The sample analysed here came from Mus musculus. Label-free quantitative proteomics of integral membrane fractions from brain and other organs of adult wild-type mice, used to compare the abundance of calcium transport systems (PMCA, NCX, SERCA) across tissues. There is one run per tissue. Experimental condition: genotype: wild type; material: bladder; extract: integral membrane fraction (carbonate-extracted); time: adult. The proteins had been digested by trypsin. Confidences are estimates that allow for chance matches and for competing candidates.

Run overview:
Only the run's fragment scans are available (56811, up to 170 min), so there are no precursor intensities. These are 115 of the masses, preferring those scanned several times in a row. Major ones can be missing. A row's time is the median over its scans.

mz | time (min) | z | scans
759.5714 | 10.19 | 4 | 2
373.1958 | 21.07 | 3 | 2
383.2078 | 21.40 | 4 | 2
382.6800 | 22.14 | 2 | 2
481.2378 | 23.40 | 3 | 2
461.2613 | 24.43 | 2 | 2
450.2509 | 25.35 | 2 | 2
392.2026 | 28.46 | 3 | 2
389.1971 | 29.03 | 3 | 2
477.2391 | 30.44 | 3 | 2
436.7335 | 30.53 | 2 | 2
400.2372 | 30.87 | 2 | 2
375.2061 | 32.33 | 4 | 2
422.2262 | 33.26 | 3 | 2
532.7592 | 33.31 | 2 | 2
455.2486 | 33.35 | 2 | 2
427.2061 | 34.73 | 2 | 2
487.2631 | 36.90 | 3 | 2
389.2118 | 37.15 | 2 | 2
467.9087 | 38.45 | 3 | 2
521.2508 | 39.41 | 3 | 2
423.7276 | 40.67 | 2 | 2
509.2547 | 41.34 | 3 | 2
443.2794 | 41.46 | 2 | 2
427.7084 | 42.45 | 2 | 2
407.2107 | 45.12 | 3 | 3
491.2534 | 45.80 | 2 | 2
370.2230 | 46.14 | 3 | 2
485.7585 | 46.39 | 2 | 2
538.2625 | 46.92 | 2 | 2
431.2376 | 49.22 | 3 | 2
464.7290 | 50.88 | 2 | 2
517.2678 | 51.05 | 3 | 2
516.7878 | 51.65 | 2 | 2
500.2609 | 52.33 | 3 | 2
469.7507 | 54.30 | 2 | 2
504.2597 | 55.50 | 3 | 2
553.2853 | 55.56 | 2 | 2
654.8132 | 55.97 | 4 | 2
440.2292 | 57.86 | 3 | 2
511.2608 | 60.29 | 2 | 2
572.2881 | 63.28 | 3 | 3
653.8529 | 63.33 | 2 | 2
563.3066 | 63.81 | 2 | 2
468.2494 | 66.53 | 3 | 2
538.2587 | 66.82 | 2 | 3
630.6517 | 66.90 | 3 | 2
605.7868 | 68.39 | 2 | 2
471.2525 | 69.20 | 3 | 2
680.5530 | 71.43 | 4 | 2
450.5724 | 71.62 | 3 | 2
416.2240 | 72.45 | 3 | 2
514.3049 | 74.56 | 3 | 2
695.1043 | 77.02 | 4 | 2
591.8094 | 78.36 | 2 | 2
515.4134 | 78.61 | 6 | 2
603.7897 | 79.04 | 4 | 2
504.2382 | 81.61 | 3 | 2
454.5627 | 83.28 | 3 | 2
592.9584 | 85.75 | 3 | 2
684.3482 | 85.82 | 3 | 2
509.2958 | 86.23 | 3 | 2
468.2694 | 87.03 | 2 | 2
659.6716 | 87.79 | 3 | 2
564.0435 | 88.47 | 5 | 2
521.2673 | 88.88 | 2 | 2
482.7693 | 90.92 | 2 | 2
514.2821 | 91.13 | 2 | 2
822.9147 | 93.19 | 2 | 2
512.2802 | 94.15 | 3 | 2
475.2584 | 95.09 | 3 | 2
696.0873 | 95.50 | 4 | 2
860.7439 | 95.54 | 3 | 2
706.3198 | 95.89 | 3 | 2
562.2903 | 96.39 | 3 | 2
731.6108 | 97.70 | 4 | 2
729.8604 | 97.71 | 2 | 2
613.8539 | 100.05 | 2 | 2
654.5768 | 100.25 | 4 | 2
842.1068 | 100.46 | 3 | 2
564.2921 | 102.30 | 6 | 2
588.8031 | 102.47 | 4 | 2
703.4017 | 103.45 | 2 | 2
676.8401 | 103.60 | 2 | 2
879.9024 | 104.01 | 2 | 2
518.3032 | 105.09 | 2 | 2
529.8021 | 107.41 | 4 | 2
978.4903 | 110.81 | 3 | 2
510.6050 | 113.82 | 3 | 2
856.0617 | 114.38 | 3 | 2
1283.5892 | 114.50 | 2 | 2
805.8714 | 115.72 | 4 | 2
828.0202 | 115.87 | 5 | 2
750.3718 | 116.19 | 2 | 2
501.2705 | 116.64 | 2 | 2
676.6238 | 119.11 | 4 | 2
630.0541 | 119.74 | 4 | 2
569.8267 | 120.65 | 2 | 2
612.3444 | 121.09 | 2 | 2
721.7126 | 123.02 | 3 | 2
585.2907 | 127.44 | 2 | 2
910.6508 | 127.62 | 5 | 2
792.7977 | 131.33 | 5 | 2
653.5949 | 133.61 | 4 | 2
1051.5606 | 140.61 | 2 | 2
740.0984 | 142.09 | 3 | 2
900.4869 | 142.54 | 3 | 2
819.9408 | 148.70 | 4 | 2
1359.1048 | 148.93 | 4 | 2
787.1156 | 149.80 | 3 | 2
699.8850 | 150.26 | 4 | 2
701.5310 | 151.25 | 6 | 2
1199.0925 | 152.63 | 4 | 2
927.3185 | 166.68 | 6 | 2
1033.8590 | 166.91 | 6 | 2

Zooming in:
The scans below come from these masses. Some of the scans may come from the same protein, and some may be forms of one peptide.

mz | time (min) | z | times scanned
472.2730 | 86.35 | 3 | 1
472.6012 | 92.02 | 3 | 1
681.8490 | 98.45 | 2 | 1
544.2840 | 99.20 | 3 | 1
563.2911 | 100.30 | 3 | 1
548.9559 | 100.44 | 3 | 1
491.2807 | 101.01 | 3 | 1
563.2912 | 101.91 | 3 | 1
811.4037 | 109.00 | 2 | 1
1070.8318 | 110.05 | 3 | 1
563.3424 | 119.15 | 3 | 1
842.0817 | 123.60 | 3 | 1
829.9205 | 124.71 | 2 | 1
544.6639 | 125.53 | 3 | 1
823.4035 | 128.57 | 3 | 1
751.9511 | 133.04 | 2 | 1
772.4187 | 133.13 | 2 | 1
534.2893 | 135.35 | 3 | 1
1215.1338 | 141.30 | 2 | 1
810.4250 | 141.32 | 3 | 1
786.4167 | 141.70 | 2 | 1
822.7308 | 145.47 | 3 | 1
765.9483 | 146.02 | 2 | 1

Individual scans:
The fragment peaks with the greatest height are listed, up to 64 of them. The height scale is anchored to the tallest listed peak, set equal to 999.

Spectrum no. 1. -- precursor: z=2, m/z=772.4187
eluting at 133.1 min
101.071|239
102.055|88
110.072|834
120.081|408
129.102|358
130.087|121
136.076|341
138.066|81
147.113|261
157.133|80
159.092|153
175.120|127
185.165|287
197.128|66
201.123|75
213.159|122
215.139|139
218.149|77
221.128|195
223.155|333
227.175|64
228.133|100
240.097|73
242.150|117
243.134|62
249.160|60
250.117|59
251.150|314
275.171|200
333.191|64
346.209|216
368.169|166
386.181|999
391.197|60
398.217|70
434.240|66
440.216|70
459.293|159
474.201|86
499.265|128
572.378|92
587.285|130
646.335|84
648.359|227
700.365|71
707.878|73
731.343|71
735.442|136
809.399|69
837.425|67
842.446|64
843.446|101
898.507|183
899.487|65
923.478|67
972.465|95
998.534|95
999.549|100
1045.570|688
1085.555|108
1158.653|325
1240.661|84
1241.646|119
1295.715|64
Interpretation: TFHIFYYLLAGAK, probability 99%
Source protein: Myosin-11 (Myh11, O08638)
Fragment annotation: 147.113 -> y1, 218.149 -> y2, 275.171 -> y3, 346.209 -> y4, 459.293 -> y5, 572.378 -> y6, 735.442 -> y7, 898.507 -> y8, 1045.570 -> y9, 1158.653 -> y10, 1295.715 -> y11, 648.359 -> y11++, 386.181 -> b3, 499.265 -> b4, 646.335 -> b5, 809.399 -> b6, 972.465 -> b7, 1085.555 -> b8, 129.102 -> y1-H2O, 130.087 -> y1-NH3, 201.123 -> y2-NH3, 368.169 -> b3-H2O, 221.128 -> a2, 223.155 -> int. HI-CO, 227.175 -> int. LL, 242.150 -> int. LAG, 251.150 -> int. HI, 398.217 -> int. FHI, 440.216 -> int. YYL, 474.201 -> int. FYY, 587.285 -> int. IFYY, 110.072 -> H immonium, 120.081 -> F immonium, 136.076 -> Y immonium

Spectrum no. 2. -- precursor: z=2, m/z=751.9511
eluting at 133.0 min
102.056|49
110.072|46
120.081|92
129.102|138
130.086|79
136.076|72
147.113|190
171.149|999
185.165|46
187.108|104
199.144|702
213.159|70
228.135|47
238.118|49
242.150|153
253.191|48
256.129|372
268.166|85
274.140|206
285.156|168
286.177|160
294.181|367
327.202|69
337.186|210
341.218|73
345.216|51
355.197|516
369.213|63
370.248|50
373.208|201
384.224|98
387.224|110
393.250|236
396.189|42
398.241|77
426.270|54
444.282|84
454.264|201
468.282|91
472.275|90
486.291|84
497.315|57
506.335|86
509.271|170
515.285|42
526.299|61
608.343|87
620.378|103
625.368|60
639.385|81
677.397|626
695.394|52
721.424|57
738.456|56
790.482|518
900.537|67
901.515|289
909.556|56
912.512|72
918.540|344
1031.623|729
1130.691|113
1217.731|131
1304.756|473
Interpretation: VVSSVLQLGNIVFK, probability 99%
Source protein: Myosin-11 (Myh11, O08638)
Fragment annotation: 147.113 -> y1, 294.181 -> y2, 393.250 -> y3, 506.335 -> y4, 620.378 -> y5, 677.397 -> y6, 790.482 -> y7, 918.540 -> y8, 1031.623 -> y9, 1130.691 -> y10, 1217.731 -> y11, 1304.756 -> y12, 199.144 -> b2, 286.177 -> b3, 373.208 -> b4, 472.275 -> b5, 129.102 -> y1-H2O, 130.086 -> y1-NH3, 901.515 -> y8-NH3, 268.166 -> b3-H2O, 355.197 -> b4-H2O, 454.264 -> b5-H2O, 171.149 -> a2, 345.216 -> a4, 444.282 -> a5, 185.165 -> int. VL-CO, 187.108 -> int. VS, 213.159 -> int. VL, 228.135 -> int. NI, 242.150 -> int. LQ, 256.129 -> int. VSS-H2O, 274.140 -> int. VSS, 285.156 -> int. LGN, 327.202 -> int. NIV, 341.218 -> int. VLQ, 384.224 -> int. GNIV, 387.224 -> int. SSVL, 398.241 -> int. LGNI, 120.081 -> F immonium

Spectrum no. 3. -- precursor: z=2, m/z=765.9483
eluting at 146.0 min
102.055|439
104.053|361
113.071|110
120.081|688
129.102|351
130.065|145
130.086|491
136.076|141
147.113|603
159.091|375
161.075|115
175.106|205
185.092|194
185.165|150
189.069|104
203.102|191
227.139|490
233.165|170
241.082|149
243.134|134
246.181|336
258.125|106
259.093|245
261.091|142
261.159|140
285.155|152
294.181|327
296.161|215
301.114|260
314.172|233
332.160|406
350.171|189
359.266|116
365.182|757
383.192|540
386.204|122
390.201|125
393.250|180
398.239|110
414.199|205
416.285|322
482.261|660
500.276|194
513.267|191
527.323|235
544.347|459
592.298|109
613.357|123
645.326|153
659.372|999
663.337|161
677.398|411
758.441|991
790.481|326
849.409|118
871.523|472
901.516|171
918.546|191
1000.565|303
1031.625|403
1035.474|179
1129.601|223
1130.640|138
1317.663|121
Against scan 2, the neutral mass is about 27.99 Da heavier. The peaks in common include scan 2's y1, y2, y3, y6, y7, y8 and y9. Moved by the same mass: scan 2's b2 to 227.139, b3 to 314.172, b5 to 500.276.
Interpretation: (+27.99)-VVSSVLQLGNIVFK, probability 90%
Source protein: Myosin-11 (Myh11, O08638)
Fragment annotation: 147.113 -> y1, 294.181 -> y2, 393.250 -> y3, 677.398 -> y6, 790.481 -> y7, 918.546 -> y8, 1031.625 -> y9, 227.139 -> b2, 314.172 -> b3, 500.276 -> b5, 613.357 -> b6, 129.102 -> y1-H2O, 130.086 -> y1-NH3, 901.516 -> y8-NH3, 296.161 -> b3-H2O, 383.192 -> b4-H2O, 482.261 -> b5-H2O, 285.155 -> int. LGN, 398.239 -> int. LGNI, 120.081 -> F immonium

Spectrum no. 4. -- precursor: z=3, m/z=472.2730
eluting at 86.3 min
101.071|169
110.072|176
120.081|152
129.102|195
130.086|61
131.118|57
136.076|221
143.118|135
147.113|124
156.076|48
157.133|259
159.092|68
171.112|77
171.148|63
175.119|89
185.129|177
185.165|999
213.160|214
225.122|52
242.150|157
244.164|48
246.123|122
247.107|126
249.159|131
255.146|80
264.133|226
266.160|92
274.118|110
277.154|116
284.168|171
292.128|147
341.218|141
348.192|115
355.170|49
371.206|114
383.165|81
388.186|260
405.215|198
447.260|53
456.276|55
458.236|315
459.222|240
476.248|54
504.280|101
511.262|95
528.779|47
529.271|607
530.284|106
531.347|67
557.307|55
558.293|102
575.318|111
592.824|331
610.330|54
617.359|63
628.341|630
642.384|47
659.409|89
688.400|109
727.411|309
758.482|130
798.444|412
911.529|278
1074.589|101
Interpretation: VIQYLAVVASSHK, probability 99%
Source protein: Myosin-11 (Myh11, O08638)
Fragment annotation: 147.113 -> y1, 284.168 -> y2, 371.206 -> y3, 458.236 -> y4, 529.271 -> y5, 628.341 -> y6, 727.411 -> y7, 798.444 -> y8, 911.529 -> y9, 456.276 -> y9++, 1074.589 -> y10, 213.160 -> b2, 341.218 -> b3, 504.280 -> b4, 617.359 -> b5, 688.400 -> b6, 129.102 -> y1-H2O, 130.086 -> y1-NH3, 266.160 -> y2-H2O, 511.262 -> y5-H2O, 610.330 -> y6-H2O, 447.260 -> y9-H2O++, 592.824 -> y11-H2O++, 185.165 -> a2, 143.118 -> int. AV-CO, 157.133 -> int. LA-CO, 171.112 -> int. AV, 185.129 -> int. LA, 242.150 -> int. IQ, 249.159 -> int. YL-CO, 264.133 -> int. QY-CO, 277.154 -> int. YL, 292.128 -> int. QY, 348.192 -> int. YLA, 383.165 -> int. ASSH, 405.215 -> int. IQY, 476.248 -> int. QYLA, 101.071 -> Q immonium, 110.072 -> H immonium, 136.076 -> Y immonium

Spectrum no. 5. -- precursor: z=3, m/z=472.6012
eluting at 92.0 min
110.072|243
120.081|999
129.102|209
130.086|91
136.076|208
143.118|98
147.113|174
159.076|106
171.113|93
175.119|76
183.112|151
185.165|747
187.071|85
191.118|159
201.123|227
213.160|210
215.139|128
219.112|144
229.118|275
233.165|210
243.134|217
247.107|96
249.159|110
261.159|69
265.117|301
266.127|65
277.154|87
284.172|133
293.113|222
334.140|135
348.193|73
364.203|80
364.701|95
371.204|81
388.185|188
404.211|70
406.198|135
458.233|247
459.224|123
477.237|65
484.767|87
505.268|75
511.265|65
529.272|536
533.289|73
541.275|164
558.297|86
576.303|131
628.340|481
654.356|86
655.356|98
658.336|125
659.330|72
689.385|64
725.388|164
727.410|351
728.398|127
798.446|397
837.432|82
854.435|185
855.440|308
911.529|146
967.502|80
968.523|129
Relative to scan 4, the neutral mass is about 0.98 Da heavier. The peaks in common include scan 4's y2, y3, y4, y5, y6, y7, y8 and y9. Moved by the same mass: that scan's b4 to 505.268, b6 to 689.385.
Interpretation: VIQ(+0.98)YLAVVASSHK, probability 95%
Source protein: Myosin-11 (Myh11, O08638)
Fragment annotation: 147.113 -> y1, 284.172 -> y2, 371.204 -> y3, 458.233 -> y4, 529.272 -> y5, 628.340 -> y6, 727.410 -> y7, 798.446 -> y8, 911.529 -> y9, 213.160 -> b2, 505.268 -> b4, 689.385 -> b6, 129.102 -> y1-H2O, 130.086 -> y1-NH3, 511.265 -> y5-H2O, 185.165 -> a2, 348.193 -> int. YLA, 406.198 -> int. IQ(+0.98)Y, 477.237 -> int. Q(+0.98)YLA, 110.072 -> H immonium, 136.076 -> Y immonium

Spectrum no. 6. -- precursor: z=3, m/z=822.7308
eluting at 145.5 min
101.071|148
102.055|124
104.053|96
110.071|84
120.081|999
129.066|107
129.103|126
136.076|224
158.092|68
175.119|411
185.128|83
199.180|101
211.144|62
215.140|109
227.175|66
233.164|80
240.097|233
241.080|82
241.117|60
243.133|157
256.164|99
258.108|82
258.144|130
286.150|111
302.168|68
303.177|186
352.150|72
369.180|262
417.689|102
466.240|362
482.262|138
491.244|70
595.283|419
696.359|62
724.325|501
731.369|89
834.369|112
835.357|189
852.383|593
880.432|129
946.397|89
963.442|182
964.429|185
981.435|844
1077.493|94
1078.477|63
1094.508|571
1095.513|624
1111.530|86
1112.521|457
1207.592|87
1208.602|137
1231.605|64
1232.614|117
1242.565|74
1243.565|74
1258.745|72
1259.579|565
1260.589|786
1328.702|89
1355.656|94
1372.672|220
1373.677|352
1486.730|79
Interpretation: LQQLFN(-17.03)H(+15.99)TMFILEQEEYQR, probability 65%; LQQLFN(-17.03)HTM(+15.99)FILEQEEYQR, probability 5%
Localization is not certain.
Source protein: Myosin-11 (Myh11, O08638) (or a close relative), if the peptide is right
Fragment annotation (top candidate): 175.119 -> y1, 303.177 -> y2, 466.240 -> y3, 595.283 -> y4, 724.325 -> y5, 852.383 -> y6, 981.435 -> y7, 1094.508 -> y8, 1207.592 -> y9, 880.432 -> b7, 491.244 -> b8++, 1112.521 -> b9, 1259.579 -> b10, 1372.672 -> b11, 158.092 -> y1-NH3, 286.150 -> y2-NH3, 834.369 -> y6-H2O, 835.357 -> y6-NH3, 417.689 -> y6-H2O++, 1077.493 -> y8-NH3, 1242.565 -> b10-NH3, 1355.656 -> b11-NH3, 199.180 -> int. IL-CO, 215.140 -> int. LE-CO, 227.175 -> int. IL, 240.097 -> int. EQ-H2O, 243.133 -> int. LE, 258.108 -> int. EQ, 101.071 -> Q immonium, 102.055 -> E immonium, 104.053 -> M immonium, 110.071 -> H immonium, 120.081 -> F immonium, 136.076 -> Y immonium, 1095.513 -> y8 isotope, 1243.565 -> b10-NH3 isotope, 1260.589 -> b10 isotope, 1373.677 -> b11 isotope

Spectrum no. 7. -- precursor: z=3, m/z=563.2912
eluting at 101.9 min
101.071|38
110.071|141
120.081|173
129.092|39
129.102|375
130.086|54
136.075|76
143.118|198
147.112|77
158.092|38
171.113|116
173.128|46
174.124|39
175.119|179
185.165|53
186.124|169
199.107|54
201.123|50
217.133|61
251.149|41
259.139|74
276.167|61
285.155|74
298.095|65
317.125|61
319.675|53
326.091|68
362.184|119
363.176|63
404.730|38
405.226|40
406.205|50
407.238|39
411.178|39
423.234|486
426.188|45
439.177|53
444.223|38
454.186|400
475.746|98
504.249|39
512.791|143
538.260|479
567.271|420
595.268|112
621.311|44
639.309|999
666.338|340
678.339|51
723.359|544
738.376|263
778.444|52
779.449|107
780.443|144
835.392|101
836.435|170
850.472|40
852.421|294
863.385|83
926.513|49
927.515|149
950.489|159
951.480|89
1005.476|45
Interpretation: (+57.02)-VC(+57.02)HLVGINVTDFTR, probability 85%; VC(+57.02)H(+57.02)LVGINVTDFTR, probability 5%
Localization is not certain.
Source protein: Myosin-11 (Myh11, O08638)
Fragment annotation (top candidate): 175.119 -> y1, 276.167 -> y2, 423.234 -> y3, 538.260 -> y4, 639.309 -> y5, 738.376 -> y6, 852.421 -> y7, 317.125 -> b2, 454.186 -> b3, 567.271 -> b4, 666.338 -> b5, 723.359 -> b6, 362.184 -> b6++, 950.489 -> b8, 475.746 -> b8++, 158.092 -> y1-NH3, 259.139 -> y2-NH3, 405.226 -> y3-H2O, 406.205 -> y3-NH3, 835.392 -> y7-NH3, 129.102 -> a1, 426.188 -> a3, 143.118 -> int. GI-CO, 171.113 -> int. GI, 173.128 -> int. VT-CO, 201.123 -> int. VT, 251.149 -> int. HL, 285.155 -> int. GIN, 298.095 -> int. C(+57.02)H, 407.238 -> int. HLVG, 411.178 -> int. C(+57.02)HL, 110.071 -> H immonium, 120.081 -> F immonium

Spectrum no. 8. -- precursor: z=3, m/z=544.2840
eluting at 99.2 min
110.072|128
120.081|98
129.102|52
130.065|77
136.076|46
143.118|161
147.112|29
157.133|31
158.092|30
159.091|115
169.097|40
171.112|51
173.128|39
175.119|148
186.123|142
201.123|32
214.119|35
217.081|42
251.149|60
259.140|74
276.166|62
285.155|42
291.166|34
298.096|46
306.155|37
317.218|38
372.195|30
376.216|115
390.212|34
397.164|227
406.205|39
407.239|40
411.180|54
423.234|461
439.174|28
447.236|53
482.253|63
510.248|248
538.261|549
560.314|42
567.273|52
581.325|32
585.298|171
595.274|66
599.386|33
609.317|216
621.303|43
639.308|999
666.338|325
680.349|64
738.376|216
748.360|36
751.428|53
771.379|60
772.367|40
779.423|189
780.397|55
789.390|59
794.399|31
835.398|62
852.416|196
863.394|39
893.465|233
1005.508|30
Against scan 7, this peptide measures about 57.02 Da lighter. Shared peaks include that scan's y1, y2, y3, y4, y5, y6 and y7. Shifted by that mass: scan 7's b3 to 397.164, b4 to 510.248, b5 to 609.317, b6 to 666.338, b8 to 893.465.
Interpretation: VC(+57.02)HLVGINVTDFTR, probability 99%
Source protein: Myosin-11 (Myh11, O08638)
Fragment annotation: 175.119 -> y1, 276.166 -> y2, 423.234 -> y3, 538.261 -> y4, 639.308 -> y5, 738.376 -> y6, 852.416 -> y7, 397.164 -> b3, 510.248 -> b4, 609.317 -> b5, 666.338 -> b6, 779.423 -> b7, 390.212 -> b7++, 893.465 -> b8, 447.236 -> b8++, 158.092 -> y1-NH3, 259.140 -> y2-NH3, 406.205 -> y3-NH3, 621.303 -> y5-H2O, 835.398 -> y7-NH3, 482.253 -> a4, 581.325 -> a5, 751.428 -> a7, 143.118 -> int. GI-CO, 171.112 -> int. GI, 173.128 -> int. VT-CO, 186.123 -> int. NV-CO, 201.123 -> int. VT, 214.119 -> int. NV, 217.081 -> int. TD, 251.149 -> int. HL, 285.155 -> int. GIN, 298.096 -> int. C(+57.02)H, 407.239 -> int. HLVG, 411.180 -> int. C(+57.02)HL, 110.072 -> H immonium, 120.081 -> F immonium

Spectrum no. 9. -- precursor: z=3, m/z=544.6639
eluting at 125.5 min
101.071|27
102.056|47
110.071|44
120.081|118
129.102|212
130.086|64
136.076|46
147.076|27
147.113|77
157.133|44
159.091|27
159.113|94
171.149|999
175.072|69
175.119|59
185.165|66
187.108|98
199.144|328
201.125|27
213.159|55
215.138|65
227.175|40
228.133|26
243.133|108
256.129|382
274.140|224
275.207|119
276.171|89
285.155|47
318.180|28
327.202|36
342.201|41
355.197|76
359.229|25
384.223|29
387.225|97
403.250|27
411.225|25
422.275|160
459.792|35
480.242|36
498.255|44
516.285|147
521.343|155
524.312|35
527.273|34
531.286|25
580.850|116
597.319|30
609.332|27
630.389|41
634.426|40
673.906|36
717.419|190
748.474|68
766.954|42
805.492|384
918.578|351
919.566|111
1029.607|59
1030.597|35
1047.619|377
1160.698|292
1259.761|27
Relative to scan 2, this peptide measures about 129.08 Da heavier. Recurring here: scan 2's b2 and y1. Moved by the same mass: that scan's y8 to 1047.619 (y9 here), y9 to 1160.698 (y10 here), y10 to 1259.761 (y11 here).
Interpretation: VVSSVLQ(+0.98)LGNIVFKK, probability 99%
Source protein: Myosin-11 (Myh11, O08638)
Fragment annotation: 147.113 -> y1, 275.207 -> y2, 422.275 -> y3, 521.343 -> y4, 634.426 -> y5, 748.474 -> y6, 805.492 -> y7, 403.250 -> y7++, 918.578 -> y8, 459.792 -> y8++, 1047.619 -> y9, 524.312 -> y9++, 1160.698 -> y10, 580.850 -> y10++, 1259.761 -> y11, 630.389 -> y11++, 673.906 -> y12++, 717.419 -> y13++, 766.954 -> y14++, 199.144 -> b2, 129.102 -> y1-H2O, 130.086 -> y1-NH3, 1030.597 -> y9-NH3, 355.197 -> b4-H2O, 171.149 -> a2, 147.076 -> int. SS-CO, 159.113 -> int. VS-CO, 175.072 -> int. SS, 185.165 -> int. VL-CO, 187.108 -> int. VS, 213.159 -> int. VL, 215.138 -> int. LQ(+0.98)-CO, 228.133 -> int. NI, 243.133 -> int. LQ(+0.98), 256.129 -> int. VSS-H2O, 274.140 -> int. VSS, 276.171 -> int. FK, 285.155 -> int. LGN, 327.202 -> int. NIV, 342.201 -> int. VLQ(+0.98), 384.223 -> int. GNIV, 387.225 -> int. SSVL, 120.081 -> F immonium

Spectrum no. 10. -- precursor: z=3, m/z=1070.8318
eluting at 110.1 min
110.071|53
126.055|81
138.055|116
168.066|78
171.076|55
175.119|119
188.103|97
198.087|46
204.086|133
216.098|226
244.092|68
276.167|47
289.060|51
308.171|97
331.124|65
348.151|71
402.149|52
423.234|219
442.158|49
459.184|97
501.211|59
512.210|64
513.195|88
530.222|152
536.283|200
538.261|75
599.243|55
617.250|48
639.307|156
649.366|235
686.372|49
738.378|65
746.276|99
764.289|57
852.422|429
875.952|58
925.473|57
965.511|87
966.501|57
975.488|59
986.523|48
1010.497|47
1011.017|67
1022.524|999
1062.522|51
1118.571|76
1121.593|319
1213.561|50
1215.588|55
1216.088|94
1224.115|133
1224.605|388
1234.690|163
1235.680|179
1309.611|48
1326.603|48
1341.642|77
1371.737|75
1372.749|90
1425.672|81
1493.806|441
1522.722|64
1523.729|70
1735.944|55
Against scan 7, this peptide measures about 1522.62 Da heavier. The peaks in common include scan 7's y1, y2, y3, y4, y5, y6 and y7.
Interpretation: NTDQASM(+15.99)PDNTAAQKVC(+47.98)HLVGINVTDFTR, probability 80%
Source protein: Myosin-11 (Myh11, O08638), if the peptide is right
Fragment annotation: 175.119 -> y1, 276.167 -> y2, 423.234 -> y3, 538.261 -> y4, 639.307 -> y5, 738.378 -> y6, 852.422 -> y7, 965.511 -> y8, 1022.524 -> y9, 1121.593 -> y10, 1234.690 -> y11, 1371.737 -> y12, 686.372 -> y12++, 1522.722 -> y13, 1224.115 -> y22++, 216.098 -> b2, 331.124 -> b3, 459.184 -> b4, 530.222 -> b5, 617.250 -> b6, 764.289 -> b7, 1215.588 -> y22-NH3++, 198.087 -> b2-H2O, 442.158 -> b4-NH3, 512.210 -> b5-H2O, 513.195 -> b5-NH3, 599.243 -> b6-H2O, 746.276 -> b7-H2O, 188.103 -> a2, 244.092 -> int. DQ, 289.060 -> int. C(+47.98)H, 501.211 -> int. VC(+47.98)HL, 110.071 -> H immonium, 1216.088 -> y22-NH3++ isotope, 1372.749 -> y12 isotope, 1523.729 -> y13 isotope

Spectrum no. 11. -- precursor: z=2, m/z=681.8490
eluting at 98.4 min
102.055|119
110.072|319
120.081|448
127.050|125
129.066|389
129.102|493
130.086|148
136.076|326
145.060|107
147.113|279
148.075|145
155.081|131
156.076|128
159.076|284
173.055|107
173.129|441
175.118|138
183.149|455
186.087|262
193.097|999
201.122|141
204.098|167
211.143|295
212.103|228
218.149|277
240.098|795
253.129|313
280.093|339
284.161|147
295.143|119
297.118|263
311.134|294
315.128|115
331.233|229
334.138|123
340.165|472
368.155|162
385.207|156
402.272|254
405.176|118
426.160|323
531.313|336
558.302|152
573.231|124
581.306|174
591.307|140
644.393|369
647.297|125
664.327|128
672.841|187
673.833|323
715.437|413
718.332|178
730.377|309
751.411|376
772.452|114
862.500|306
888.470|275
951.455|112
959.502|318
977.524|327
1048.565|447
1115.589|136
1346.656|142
Interpretation: E(+57.02)QADFAIEALAK, probability 40%; (+57.02)-EQADFAIEALAK, probability 15%; (+57.02)-EQADFALEALAK, probability 15%
Source protein: Myosin-11 (Myh11, O08638) (or a close relative), if the peptide is right
Fragment annotation (top candidate): 147.113 -> y1, 218.149 -> y2, 331.233 -> y3, 402.272 -> y4, 531.313 -> y5, 644.393 -> y6, 715.437 -> y7, 862.500 -> y8, 977.524 -> y9, 1048.565 -> y10, 315.128 -> b2, 129.102 -> y1-H2O, 130.086 -> y1-NH3, 201.122 -> y2-NH3, 297.118 -> b2-H2O, 368.155 -> b3-H2O, 159.076 -> a1, 672.841 -> precursor-H2O++, 334.138 -> int. ADF, 385.207 -> int. AIEA, 405.176 -> int. ADFA, 102.055 -> E immonium, 120.081 -> F immonium

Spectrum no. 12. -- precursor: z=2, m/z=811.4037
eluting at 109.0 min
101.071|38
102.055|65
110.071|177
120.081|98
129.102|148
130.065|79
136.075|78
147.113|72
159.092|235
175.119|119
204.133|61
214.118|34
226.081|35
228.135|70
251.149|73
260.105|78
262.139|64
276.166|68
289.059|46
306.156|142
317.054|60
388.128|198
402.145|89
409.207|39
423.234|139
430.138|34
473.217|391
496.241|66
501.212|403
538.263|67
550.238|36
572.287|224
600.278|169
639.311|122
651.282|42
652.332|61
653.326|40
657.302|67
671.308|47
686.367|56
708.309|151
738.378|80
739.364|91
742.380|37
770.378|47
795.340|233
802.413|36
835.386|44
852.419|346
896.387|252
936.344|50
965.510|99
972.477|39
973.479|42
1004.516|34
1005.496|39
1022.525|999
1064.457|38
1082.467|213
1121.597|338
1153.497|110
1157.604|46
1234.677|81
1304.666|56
Compared with scan 8, this peptide measures about 9.04 Da lighter. Recurring here: scan 8's y1, y2, y3, y4, y5, y6 and y7. Shifted by that mass: that scan's b3 to 388.128, b4 to 501.212, b5 to 600.278, b6 to 657.302, b7 to 770.378.
Interpretation: VC(+47.98)HLVGINVTDFTR, probability 90%
Source protein: Myosin-11 (Myh11, O08638)
Fragment annotation: 175.119 -> y1, 276.166 -> y2, 423.234 -> y3, 538.263 -> y4, 639.311 -> y5, 738.378 -> y6, 852.419 -> y7, 965.510 -> y8, 1022.525 -> y9, 1121.597 -> y10, 1234.677 -> y11, 686.367 -> y12++, 388.128 -> b3, 501.212 -> b4, 600.278 -> b5, 657.302 -> b6, 770.378 -> b7, 835.386 -> y7-NH3, 1004.516 -> y9-H2O, 1005.496 -> y9-NH3, 473.217 -> a4, 572.287 -> a5, 214.118 -> int. NV, 228.135 -> int. IN, 251.149 -> int. HL, 289.059 -> int. C(+47.98)H, 402.145 -> int. C(+47.98)HL, 110.071 -> H immonium, 120.081 -> F immonium

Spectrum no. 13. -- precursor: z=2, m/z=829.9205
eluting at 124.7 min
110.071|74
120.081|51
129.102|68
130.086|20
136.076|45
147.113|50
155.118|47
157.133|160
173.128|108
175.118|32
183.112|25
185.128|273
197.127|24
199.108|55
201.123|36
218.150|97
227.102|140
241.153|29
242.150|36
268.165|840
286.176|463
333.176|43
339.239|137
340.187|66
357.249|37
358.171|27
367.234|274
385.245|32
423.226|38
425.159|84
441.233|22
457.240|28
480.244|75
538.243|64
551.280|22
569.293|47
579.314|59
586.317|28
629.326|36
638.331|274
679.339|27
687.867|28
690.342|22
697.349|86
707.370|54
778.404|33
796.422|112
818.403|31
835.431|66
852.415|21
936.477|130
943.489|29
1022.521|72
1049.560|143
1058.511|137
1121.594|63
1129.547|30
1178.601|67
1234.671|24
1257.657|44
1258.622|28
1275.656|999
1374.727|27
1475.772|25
Interpretation: (+27.99)-VC(+57.02)HLVGINVTDFTR, probability 30%
Source protein: Myosin-11 (Myh11, O08638), if the peptide is right
Fragment annotation: 175.118 -> y1, 852.415 -> y7, 1022.521 -> y9, 1234.671 -> y11, 425.159 -> b3, 538.243 -> b4, 110.071 -> H immonium, 120.081 -> F immonium

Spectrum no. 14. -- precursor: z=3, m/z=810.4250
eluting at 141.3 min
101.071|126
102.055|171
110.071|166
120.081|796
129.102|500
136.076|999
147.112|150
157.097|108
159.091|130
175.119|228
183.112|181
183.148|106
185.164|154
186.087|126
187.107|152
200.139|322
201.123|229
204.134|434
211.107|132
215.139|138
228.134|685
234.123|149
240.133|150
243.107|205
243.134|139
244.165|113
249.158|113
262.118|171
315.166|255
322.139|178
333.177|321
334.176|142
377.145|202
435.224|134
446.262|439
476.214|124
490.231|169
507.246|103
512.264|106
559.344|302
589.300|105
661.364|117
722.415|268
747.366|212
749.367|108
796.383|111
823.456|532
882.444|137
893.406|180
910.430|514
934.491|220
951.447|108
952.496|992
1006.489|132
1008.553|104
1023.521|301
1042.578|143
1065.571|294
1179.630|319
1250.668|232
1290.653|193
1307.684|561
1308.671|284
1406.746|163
Interpretation: INFDVTGYIVGANIETYLLE(+57.02)K, probability 60%; INFDVTGYIVGANIETYLLEK(+57.02), probability 10%
Localization is not certain.
Source protein: Myosin-11 (Myh11, O08638) (or a close relative), if the peptide is right
Fragment annotation (top candidate): 147.112 -> y1, 333.177 -> y2, 446.262 -> y3, 559.344 -> y4, 722.415 -> y5, 823.456 -> y6, 952.496 -> y7, 1065.571 -> y8, 1179.630 -> y9, 1250.668 -> y10, 1307.684 -> y11, 1406.746 -> y12, 228.134 -> b2, 490.231 -> b4, 589.300 -> b5, 747.366 -> b7, 910.430 -> b8, 1023.521 -> b9, 129.102 -> y1-H2O, 315.166 -> y2-H2O, 934.491 -> y7-H2O, 1290.653 -> y11-NH3, 211.107 -> b2-NH3, 893.406 -> b8-NH3, 1006.489 -> b9-NH3, 200.139 -> a2, 157.097 -> int. VG, 183.112 -> int. VT-H2O, 186.087 -> int. AN, 201.123 -> int. VT, 215.139 -> int. IE-CO, 234.123 -> int. NF-CO, 243.107 -> int. GAN, 243.134 -> int. IE, 262.118 -> int. NF, 322.139 -> int. TGY, 334.176 -> int. GYI, 377.145 -> int. NFD, 435.224 -> int. TGYI, 476.214 -> int. NFDV, 507.246 -> int. IETY, 102.055 -> E immonium, 120.081 -> F immonium, 136.076 -> Y immonium

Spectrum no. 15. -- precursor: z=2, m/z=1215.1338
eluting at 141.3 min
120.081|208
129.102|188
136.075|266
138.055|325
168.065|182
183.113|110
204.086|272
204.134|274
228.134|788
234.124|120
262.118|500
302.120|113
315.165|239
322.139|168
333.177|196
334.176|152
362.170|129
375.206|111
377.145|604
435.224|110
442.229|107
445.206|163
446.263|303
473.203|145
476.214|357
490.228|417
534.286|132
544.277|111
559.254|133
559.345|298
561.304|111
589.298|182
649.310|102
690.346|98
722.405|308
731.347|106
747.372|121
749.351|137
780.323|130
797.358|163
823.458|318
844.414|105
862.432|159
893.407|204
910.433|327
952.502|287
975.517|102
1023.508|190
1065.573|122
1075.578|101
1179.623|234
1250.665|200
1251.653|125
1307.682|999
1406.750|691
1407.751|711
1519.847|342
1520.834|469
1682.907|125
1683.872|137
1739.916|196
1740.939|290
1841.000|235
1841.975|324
Interpretation: INFDVTGYIVGANIETYLLE(+57.02)K, probability 55%; INFDVTGYIVGANIETYLLEK(+57.02), probability 20%
Localization is not certain.
Source protein: Myosin-11 (Myh11, O08638) (or a close relative), if the peptide is right
Fragment annotation (top candidate): 333.177 -> y2, 446.263 -> y3, 559.345 -> y4, 722.405 -> y5, 823.458 -> y6, 952.502 -> y7, 1065.573 -> y8, 1307.682 -> y11, 1406.750 -> y12, 1519.847 -> y13, 1682.907 -> y14, 1739.916 -> y15, 1841.000 -> y16, 228.134 -> b2, 375.206 -> b3, 490.228 -> b4, 589.298 -> b5, 690.346 -> b6, 747.372 -> b7, 910.433 -> b8, 1023.508 -> b9, 1179.623 -> b11, 1250.665 -> b12, 129.102 -> y1-H2O, 315.165 -> y2-H2O, 473.203 -> b4-NH3, 893.407 -> b8-NH3, 561.304 -> a5, 234.124 -> int. NF-CO, 262.118 -> int. NF, 322.139 -> int. TGY, 334.176 -> int. GYI, 362.170 -> int. FDV, 377.145 -> int. NFD, 435.224 -> int. TGYI, 476.214 -> int. NFDV, 120.081 -> F immonium, 136.075 -> Y immonium, 1407.751 -> y12 isotope

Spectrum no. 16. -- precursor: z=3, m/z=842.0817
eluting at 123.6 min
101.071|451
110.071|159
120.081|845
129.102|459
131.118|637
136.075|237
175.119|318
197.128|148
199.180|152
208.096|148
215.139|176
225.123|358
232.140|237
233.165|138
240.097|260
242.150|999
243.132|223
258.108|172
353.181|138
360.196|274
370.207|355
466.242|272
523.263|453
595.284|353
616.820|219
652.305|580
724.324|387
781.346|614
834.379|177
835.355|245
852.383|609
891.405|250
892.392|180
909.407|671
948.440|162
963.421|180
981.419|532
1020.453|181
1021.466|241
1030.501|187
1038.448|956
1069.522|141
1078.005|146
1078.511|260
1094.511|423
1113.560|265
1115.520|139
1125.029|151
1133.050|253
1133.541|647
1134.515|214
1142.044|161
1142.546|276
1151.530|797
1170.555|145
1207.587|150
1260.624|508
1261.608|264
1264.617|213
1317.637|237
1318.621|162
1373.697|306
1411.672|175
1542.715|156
Interpretation: LQQLFNHTMFILE(+57.02)QEEYQR, probability 50%; LQQLFNHTMFILEQEE(+57.02)YQR, probability 10%; LQQLFNHTMFILEQE(+57.02)EYQR, probability 5%
Localization is not certain.
Source protein: Myosin-11 (Myh11, O08638) (or a close relative), if the peptide is right
Fragment annotation (top candidate): 175.119 -> y1, 466.242 -> y3, 595.284 -> y4, 724.324 -> y5, 852.383 -> y6, 1038.448 -> y7, 1151.530 -> y8, 1264.617 -> y9, 1411.672 -> y10, 1542.715 -> y11, 1021.466 -> y15++, 1078.005 -> y16++, 1142.044 -> y17++, 242.150 -> b2, 370.207 -> b3, 1113.560 -> b9, 1260.624 -> b10, 1373.697 -> b11, 834.379 -> y6-H2O, 835.355 -> y6-NH3, 1020.453 -> y7-H2O, 1134.515 -> y8-NH3, 1133.050 -> y17-H2O++, 225.123 -> b2-NH3, 353.181 -> b3-NH3, 240.097 -> int. QE-H2O, 258.108 -> int. QE, 101.071 -> Q immonium, 110.071 -> H immonium, 120.081 -> F immonium, 136.075 -> Y immonium, 1078.511 -> y16++ isotope, 1133.541 -> y17-H2O++ isotope, 1142.546 -> y17++ isotope

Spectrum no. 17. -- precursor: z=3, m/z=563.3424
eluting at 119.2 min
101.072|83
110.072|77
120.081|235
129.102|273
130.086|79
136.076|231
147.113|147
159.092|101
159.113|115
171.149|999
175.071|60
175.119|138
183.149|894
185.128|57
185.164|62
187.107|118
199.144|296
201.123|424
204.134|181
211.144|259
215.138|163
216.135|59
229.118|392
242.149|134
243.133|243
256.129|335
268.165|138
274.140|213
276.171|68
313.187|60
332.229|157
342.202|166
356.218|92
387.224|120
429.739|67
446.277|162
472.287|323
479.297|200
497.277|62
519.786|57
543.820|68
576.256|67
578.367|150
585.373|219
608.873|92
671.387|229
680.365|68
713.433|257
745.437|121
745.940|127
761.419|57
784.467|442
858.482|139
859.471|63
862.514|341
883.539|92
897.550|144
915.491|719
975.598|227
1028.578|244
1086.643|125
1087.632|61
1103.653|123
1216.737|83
Compared with scan 9, this peptide measures about 56.04 Da heavier. Recurring here: scan 9's b2 and y1. Moved by the same mass, divided by the ion's charge: that scan's y9 to 1103.653, y10 to 1216.737, y10++ to 608.873, y13++ to 745.437.
Interpretation: VVSSVLQLGNIVFK(+57.02)K, probability 75%
Source protein: Myosin-11 (Myh11, O08638), if the peptide is right
Fragment annotation: 147.113 -> y1, 332.229 -> y2, 479.297 -> y3, 578.367 -> y4, 862.514 -> y7, 975.598 -> y8, 1103.653 -> y9, 1216.737 -> y10, 608.873 -> y10++, 745.437 -> y13++, 199.144 -> b2, 129.102 -> y1-H2O, 130.086 -> y1-NH3, 543.820 -> y9-NH3++, 268.165 -> b3-H2O, 171.149 -> a2, 256.129 -> int. VSS-H2O, 274.140 -> int. VSS, 387.224 -> int. SSVL, 101.072 -> Q immonium, 120.081 -> F immonium, 745.940 -> y13++ isotope

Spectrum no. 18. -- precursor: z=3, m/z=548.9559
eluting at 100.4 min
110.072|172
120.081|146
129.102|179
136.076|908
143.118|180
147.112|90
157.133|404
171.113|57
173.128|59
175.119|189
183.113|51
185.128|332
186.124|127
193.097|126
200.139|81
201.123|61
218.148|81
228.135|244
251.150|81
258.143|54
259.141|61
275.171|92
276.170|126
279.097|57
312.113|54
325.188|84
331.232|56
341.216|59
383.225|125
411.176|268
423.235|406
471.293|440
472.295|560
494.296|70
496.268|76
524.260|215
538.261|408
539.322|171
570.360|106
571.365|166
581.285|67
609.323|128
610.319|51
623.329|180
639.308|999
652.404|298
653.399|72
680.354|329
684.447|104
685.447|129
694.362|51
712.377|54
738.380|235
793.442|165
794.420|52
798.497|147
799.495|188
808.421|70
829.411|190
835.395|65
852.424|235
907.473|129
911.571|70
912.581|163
Against scan 8, this peptide measures about 14.02 Da heavier. Recurring here: that scan's y1, y2, y3, y4, y5, y6 and y7. Moved by the same mass: scan 8's b3 to 411.176, b4 to 524.260, b5 to 623.329, b6 to 680.354, b7 to 793.442.
Interpretation: VC(+71.04)HLVGINVTDFTR, probability 70%
Source protein: Myosin-11 (Myh11, O08638), if the peptide is right
Fragment annotation: 175.119 -> y1, 276.170 -> y2, 423.235 -> y3, 538.261 -> y4, 639.308 -> y5, 738.380 -> y6, 852.424 -> y7, 411.176 -> b3, 524.260 -> b4, 623.329 -> b5, 680.354 -> b6, 793.442 -> b7, 907.473 -> b8, 259.141 -> y2-NH3, 835.395 -> y7-NH3, 609.323 -> y11-NH3++, 496.268 -> a4, 110.072 -> H immonium, 120.081 -> F immonium

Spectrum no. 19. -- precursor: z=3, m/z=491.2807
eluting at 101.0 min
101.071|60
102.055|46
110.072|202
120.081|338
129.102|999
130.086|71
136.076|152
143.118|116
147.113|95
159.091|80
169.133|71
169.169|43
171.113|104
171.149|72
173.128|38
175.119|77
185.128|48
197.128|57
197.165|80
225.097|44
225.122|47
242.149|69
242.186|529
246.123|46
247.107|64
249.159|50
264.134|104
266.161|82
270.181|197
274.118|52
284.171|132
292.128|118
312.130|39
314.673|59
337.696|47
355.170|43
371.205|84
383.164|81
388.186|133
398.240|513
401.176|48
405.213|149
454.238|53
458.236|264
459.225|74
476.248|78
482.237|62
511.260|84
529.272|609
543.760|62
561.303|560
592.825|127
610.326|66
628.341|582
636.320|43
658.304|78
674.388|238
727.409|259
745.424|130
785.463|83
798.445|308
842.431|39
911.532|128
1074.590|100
Relative to scan 4, the neutral mass is about 57.02 Da heavier. The peaks in common include scan 4's y3, y4, y5, y6, y7, y8, y9 and y10. Shifted by that mass: scan 4's b2 to 270.181, b3 to 398.240, b4 to 561.303, b5 to 674.388, b6 to 745.424.
Interpretation: (+57.02)-VIQYLAVVASSHK, probability 75%
Source protein: Myosin-11 (Myh11, O08638), if the peptide is right
Fragment annotation: 147.113 -> y1, 284.171 -> y2, 371.205 -> y3, 458.236 -> y4, 529.272 -> y5, 628.341 -> y6, 314.673 -> y6++, 727.409 -> y7, 798.445 -> y8, 911.532 -> y9, 1074.590 -> y10, 270.181 -> b2, 398.240 -> b3, 561.303 -> b4, 674.388 -> b5, 745.424 -> b6, 130.086 -> y1-NH3, 266.161 -> y2-H2O, 511.260 -> y5-H2O, 610.326 -> y6-H2O, 592.825 -> y11-H2O++, 129.102 -> a1, 242.186 -> a2, 143.118 -> int. AV-CO, 171.113 -> int. AV, 185.128 -> int. LA, 225.097 -> int. SH, 242.149 -> int. IQ, 264.134 -> int. QY-CO, 292.128 -> int. QY, 312.130 -> int. SSH, 383.164 -> int. ASSH, 405.213 -> int. IQY, 476.248 -> int. QYLA, 101.071 -> Q immonium, 110.072 -> H immonium, 136.076 -> Y immonium

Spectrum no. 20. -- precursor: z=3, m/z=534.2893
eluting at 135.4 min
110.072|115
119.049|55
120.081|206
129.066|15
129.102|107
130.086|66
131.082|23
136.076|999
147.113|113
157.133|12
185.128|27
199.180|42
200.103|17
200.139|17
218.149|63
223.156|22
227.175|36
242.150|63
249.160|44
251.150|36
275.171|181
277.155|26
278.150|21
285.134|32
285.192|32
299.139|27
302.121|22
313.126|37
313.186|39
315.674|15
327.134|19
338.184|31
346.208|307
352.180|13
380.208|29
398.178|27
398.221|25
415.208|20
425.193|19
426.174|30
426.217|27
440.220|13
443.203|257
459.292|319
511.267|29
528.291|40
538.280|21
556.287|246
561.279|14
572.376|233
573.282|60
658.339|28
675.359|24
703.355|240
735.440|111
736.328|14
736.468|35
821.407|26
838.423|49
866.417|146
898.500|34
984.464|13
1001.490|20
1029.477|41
Interpretation: (+57.02)-TFHIFYYLLAGAK, probability 35%; TFH(+57.02)IFYYLLAGAK, probability 35%
Localization is not certain.
Source protein: Myosin-11 (Myh11, O08638), if the peptide is right
Fragment annotation (top candidate): 147.113 -> y1, 218.149 -> y2, 275.171 -> y3, 346.208 -> y4, 459.292 -> y5, 572.376 -> y6, 735.440 -> y7, 898.500 -> y8, 443.203 -> b3, 556.287 -> b4, 703.355 -> b5, 352.180 -> b5++, 866.417 -> b6, 1029.477 -> b7, 129.102 -> y1-H2O, 130.086 -> y1-NH3, 200.139 -> y2-H2O, 425.193 -> b3-H2O, 538.280 -> b4-H2O, 131.082 -> a1, 278.150 -> a2, 415.208 -> a3, 528.291 -> a4, 675.359 -> a5, 838.423 -> a6, 1001.490 -> a7, 129.066 -> int. AG, 157.133 -> int. LA-CO, 185.128 -> int. LA, 199.180 -> int. LL-CO, 200.103 -> int. AGA, 223.156 -> int. HI-CO, 227.175 -> int. LL, 242.150 -> int. LAG, 249.160 -> int. YL-CO, 251.150 -> int. HI, 277.155 -> int. YL, 285.134 -> int. FH, 299.139 -> int. YY-CO, 313.186 -> int. LAGA, 327.134 -> int. YY, 398.221 -> int. FHI, 440.220 -> int. YYL, 561.279 -> int. HIFY, 110.072 -> H immonium, 120.081 -> F immonium, 136.076 -> Y immonium

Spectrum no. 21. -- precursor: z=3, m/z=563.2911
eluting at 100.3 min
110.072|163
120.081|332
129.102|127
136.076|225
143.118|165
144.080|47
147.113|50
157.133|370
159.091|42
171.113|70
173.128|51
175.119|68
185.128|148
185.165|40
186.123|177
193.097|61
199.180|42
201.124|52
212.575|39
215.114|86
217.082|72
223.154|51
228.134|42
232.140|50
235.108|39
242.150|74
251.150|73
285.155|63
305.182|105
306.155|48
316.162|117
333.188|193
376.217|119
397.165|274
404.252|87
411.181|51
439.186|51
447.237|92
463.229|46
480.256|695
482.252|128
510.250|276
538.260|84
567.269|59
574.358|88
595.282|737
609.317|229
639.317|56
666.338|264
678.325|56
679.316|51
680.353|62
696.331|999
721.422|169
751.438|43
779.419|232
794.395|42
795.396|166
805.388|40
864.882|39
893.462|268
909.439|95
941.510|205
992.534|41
Interpretation: unassigned

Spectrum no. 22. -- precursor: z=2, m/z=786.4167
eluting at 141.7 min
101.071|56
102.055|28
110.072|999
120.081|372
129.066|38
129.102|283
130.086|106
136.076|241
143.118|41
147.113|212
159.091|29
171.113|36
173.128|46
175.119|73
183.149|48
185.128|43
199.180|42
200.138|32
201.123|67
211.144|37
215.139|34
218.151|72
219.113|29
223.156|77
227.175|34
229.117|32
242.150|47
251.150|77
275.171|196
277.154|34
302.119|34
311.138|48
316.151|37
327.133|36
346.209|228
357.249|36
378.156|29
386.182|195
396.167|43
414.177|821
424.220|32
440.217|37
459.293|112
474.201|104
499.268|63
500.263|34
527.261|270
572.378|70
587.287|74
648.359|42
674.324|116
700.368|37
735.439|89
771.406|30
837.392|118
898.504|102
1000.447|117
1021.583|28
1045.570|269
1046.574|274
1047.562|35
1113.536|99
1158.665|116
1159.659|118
Against scan 1, this peptide measures about 28.00 Da heavier. The peaks in common include scan 1's y4, y5, y6, y7, y8, y9, y10 and y11++. Moved by the same mass: that scan's b3 to 414.177, b4 to 527.261, b5 to 674.324, b6 to 837.392, b7 to 1000.447.
Interpretation: (+27.99)-TFHIFYYLLAGAK, probability 85%
Source protein: Myosin-11 (Myh11, O08638)
Fragment annotation: 147.113 -> y1, 218.151 -> y2, 275.171 -> y3, 346.209 -> y4, 459.293 -> y5, 572.378 -> y6, 735.439 -> y7, 898.504 -> y8, 1045.570 -> y9, 1158.665 -> y10, 648.359 -> y11++, 414.177 -> b3, 527.261 -> b4, 674.324 -> b5, 837.392 -> b6, 1000.447 -> b7, 1113.536 -> b8, 129.102 -> y1-H2O, 130.086 -> y1-NH3, 200.138 -> y2-H2O, 201.123 -> y2-NH3, 396.167 -> b3-H2O, 102.055 -> a1, 386.182 -> a3, 499.268 -> a4, 101.071 -> int. AG-CO, 129.066 -> int. AG, 185.128 -> int. LA, 199.180 -> int. LL-CO, 223.156 -> int. HI-CO, 227.175 -> int. LL, 242.150 -> int. LAG, 251.150 -> int. HI, 277.154 -> int. YL, 311.138 -> int. FY, 327.133 -> int. YY, 424.220 -> int. IFY, 440.217 -> int. YYL, 474.201 -> int. FYY, 587.287 -> int. IFYY, 110.072 -> H immonium, 120.081 -> F immonium, 136.076 -> Y immonium, 1046.574 -> y9 isotope, 1159.659 -> y10 isotope

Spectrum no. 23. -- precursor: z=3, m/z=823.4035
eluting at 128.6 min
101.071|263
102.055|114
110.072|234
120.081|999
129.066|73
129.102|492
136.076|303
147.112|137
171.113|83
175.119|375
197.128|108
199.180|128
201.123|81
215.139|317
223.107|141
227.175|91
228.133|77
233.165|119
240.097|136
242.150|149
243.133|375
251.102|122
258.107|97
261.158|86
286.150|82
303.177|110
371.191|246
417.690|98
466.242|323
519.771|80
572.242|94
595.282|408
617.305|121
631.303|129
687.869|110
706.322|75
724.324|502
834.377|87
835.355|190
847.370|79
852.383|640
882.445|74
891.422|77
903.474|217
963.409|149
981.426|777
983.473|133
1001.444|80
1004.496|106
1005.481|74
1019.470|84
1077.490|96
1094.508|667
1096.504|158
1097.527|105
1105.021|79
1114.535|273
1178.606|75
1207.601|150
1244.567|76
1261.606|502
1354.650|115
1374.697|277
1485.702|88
Interpretation: LQ(+0.98)QLFNHTMFILEQEEYQR, probability 75%; LQQ(+0.98)LFNHTMFILEQEEYQR, probability 20%
Localization is not certain.
Source protein: Myosin-11 (Myh11, O08638) (or a close relative)
Fragment annotation (top candidate): 175.119 -> y1, 303.177 -> y2, 466.242 -> y3, 595.282 -> y4, 724.324 -> y5, 852.383 -> y6, 981.426 -> y7, 1094.508 -> y8, 1207.601 -> y9, 1354.650 -> y10, 1485.702 -> y11, 243.133 -> b2, 371.191 -> b3, 882.445 -> b7, 1114.535 -> b9, 1261.606 -> b10, 631.303 -> b10++, 1374.697 -> b11, 286.150 -> y2-NH3, 706.322 -> y5-H2O, 834.377 -> y6-H2O, 835.355 -> y6-NH3, 417.690 -> y6-H2O++, 963.409 -> y7-H2O, 1077.490 -> y8-NH3, 1105.021 -> y17-NH3++, 1244.567 -> b10-NH3, 215.139 -> a2, 199.180 -> int. IL-CO, 227.175 -> int. IL, 233.165 -> int. LF-CO, 242.150 -> int. QL, 258.107 -> int. Q(+0.98)Q, 261.158 -> int. LF, 101.071 -> Q immonium, 102.055 -> E immonium, 110.072 -> H immonium, 120.081 -> F immonium, 136.076 -> Y immonium

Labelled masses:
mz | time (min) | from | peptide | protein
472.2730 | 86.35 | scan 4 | VIQYLAVVASSHK | Myh11
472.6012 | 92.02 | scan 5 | VIQ(+0.98)YLAVVASSHK | Myh11
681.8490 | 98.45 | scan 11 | E(+57.02)QADFAIEALAK (only a guess) | Myh11 (or a close relative), if the peptide is right
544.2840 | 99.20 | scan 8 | VC(+57.02)HLVGINVTDFTR | Myh11
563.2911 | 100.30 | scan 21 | unknown | -
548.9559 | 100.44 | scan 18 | VC(+71.04)HLVGINVTDFTR (uncertain) | Myh11, if the peptide is right
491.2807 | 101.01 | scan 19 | (+57.02)-VIQYLAVVASSHK (uncertain) | Myh11, if the peptide is right
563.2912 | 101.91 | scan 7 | (+57.02)-VC(+57.02)HLVGINVTDFTR (site uncertain) | Myh11
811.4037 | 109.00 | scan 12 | VC(+47.98)HLVGINVTDFTR | Myh11
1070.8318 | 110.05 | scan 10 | NTDQASM(+15.99)PDNTAAQKVC(+47.98)HLVGINVTDFTR (uncertain) | Myh11, if the peptide is right
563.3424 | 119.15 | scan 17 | VVSSVLQLGNIVFK(+57.02)K (uncertain) | Myh11, if the peptide is right
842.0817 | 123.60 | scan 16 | LQQLFNHTMFILE(+57.02)QEEYQR (uncertain) | Myh11 (or a close relative), if the peptide is right
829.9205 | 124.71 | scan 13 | (+27.99)-VC(+57.02)HLVGINVTDFTR (only a guess) | Myh11, if the peptide is right
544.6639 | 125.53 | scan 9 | VVSSVLQ(+0.98)LGNIVFKK | Myh11
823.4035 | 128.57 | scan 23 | LQ(+0.98)QLFNHTMFILEQEEYQR (site uncertain) | Myh11 (or a close relative)
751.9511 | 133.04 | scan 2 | VVSSVLQLGNIVFK | Myh11
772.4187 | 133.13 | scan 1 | TFHIFYYLLAGAK | Myh11
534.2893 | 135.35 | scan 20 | (+57.02)-TFHIFYYLLAGAK (only a guess) | Myh11, if the peptide is right
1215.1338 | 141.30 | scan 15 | INFDVTGYIVGANIETYLLE(+57.02)K (uncertain) | Myh11 (or a close relative), if the peptide is right
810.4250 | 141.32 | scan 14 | INFDVTGYIVGANIETYLLE(+57.02)K (uncertain) | Myh11 (or a close relative), if the peptide is right
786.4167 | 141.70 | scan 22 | (+27.99)-TFHIFYYLLAGAK | Myh11
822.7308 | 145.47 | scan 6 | LQQLFN(-17.03)H(+15.99)TMFILEQEEYQR (uncertain) | Myh11 (or a close relative), if the peptide is right
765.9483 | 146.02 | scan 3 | (+27.99)-VVSSVLQLGNIVFK | Myh11

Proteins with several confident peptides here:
- Scans 1, 2, 3, 4, 5, 7, 8, 9, 12, 22 and 23: 6 peptides of Myosin-11 (Myh11, O08638). These scans cover residues 191-203, 280-292, 349-363, 381-394 and 483-501 of its 1972 residues. 1 of the peptides could also come from a close relative. Scans 6, 10, 11, 13, 14, 15, 16, 17, 18, 19 and 20 may belong here too.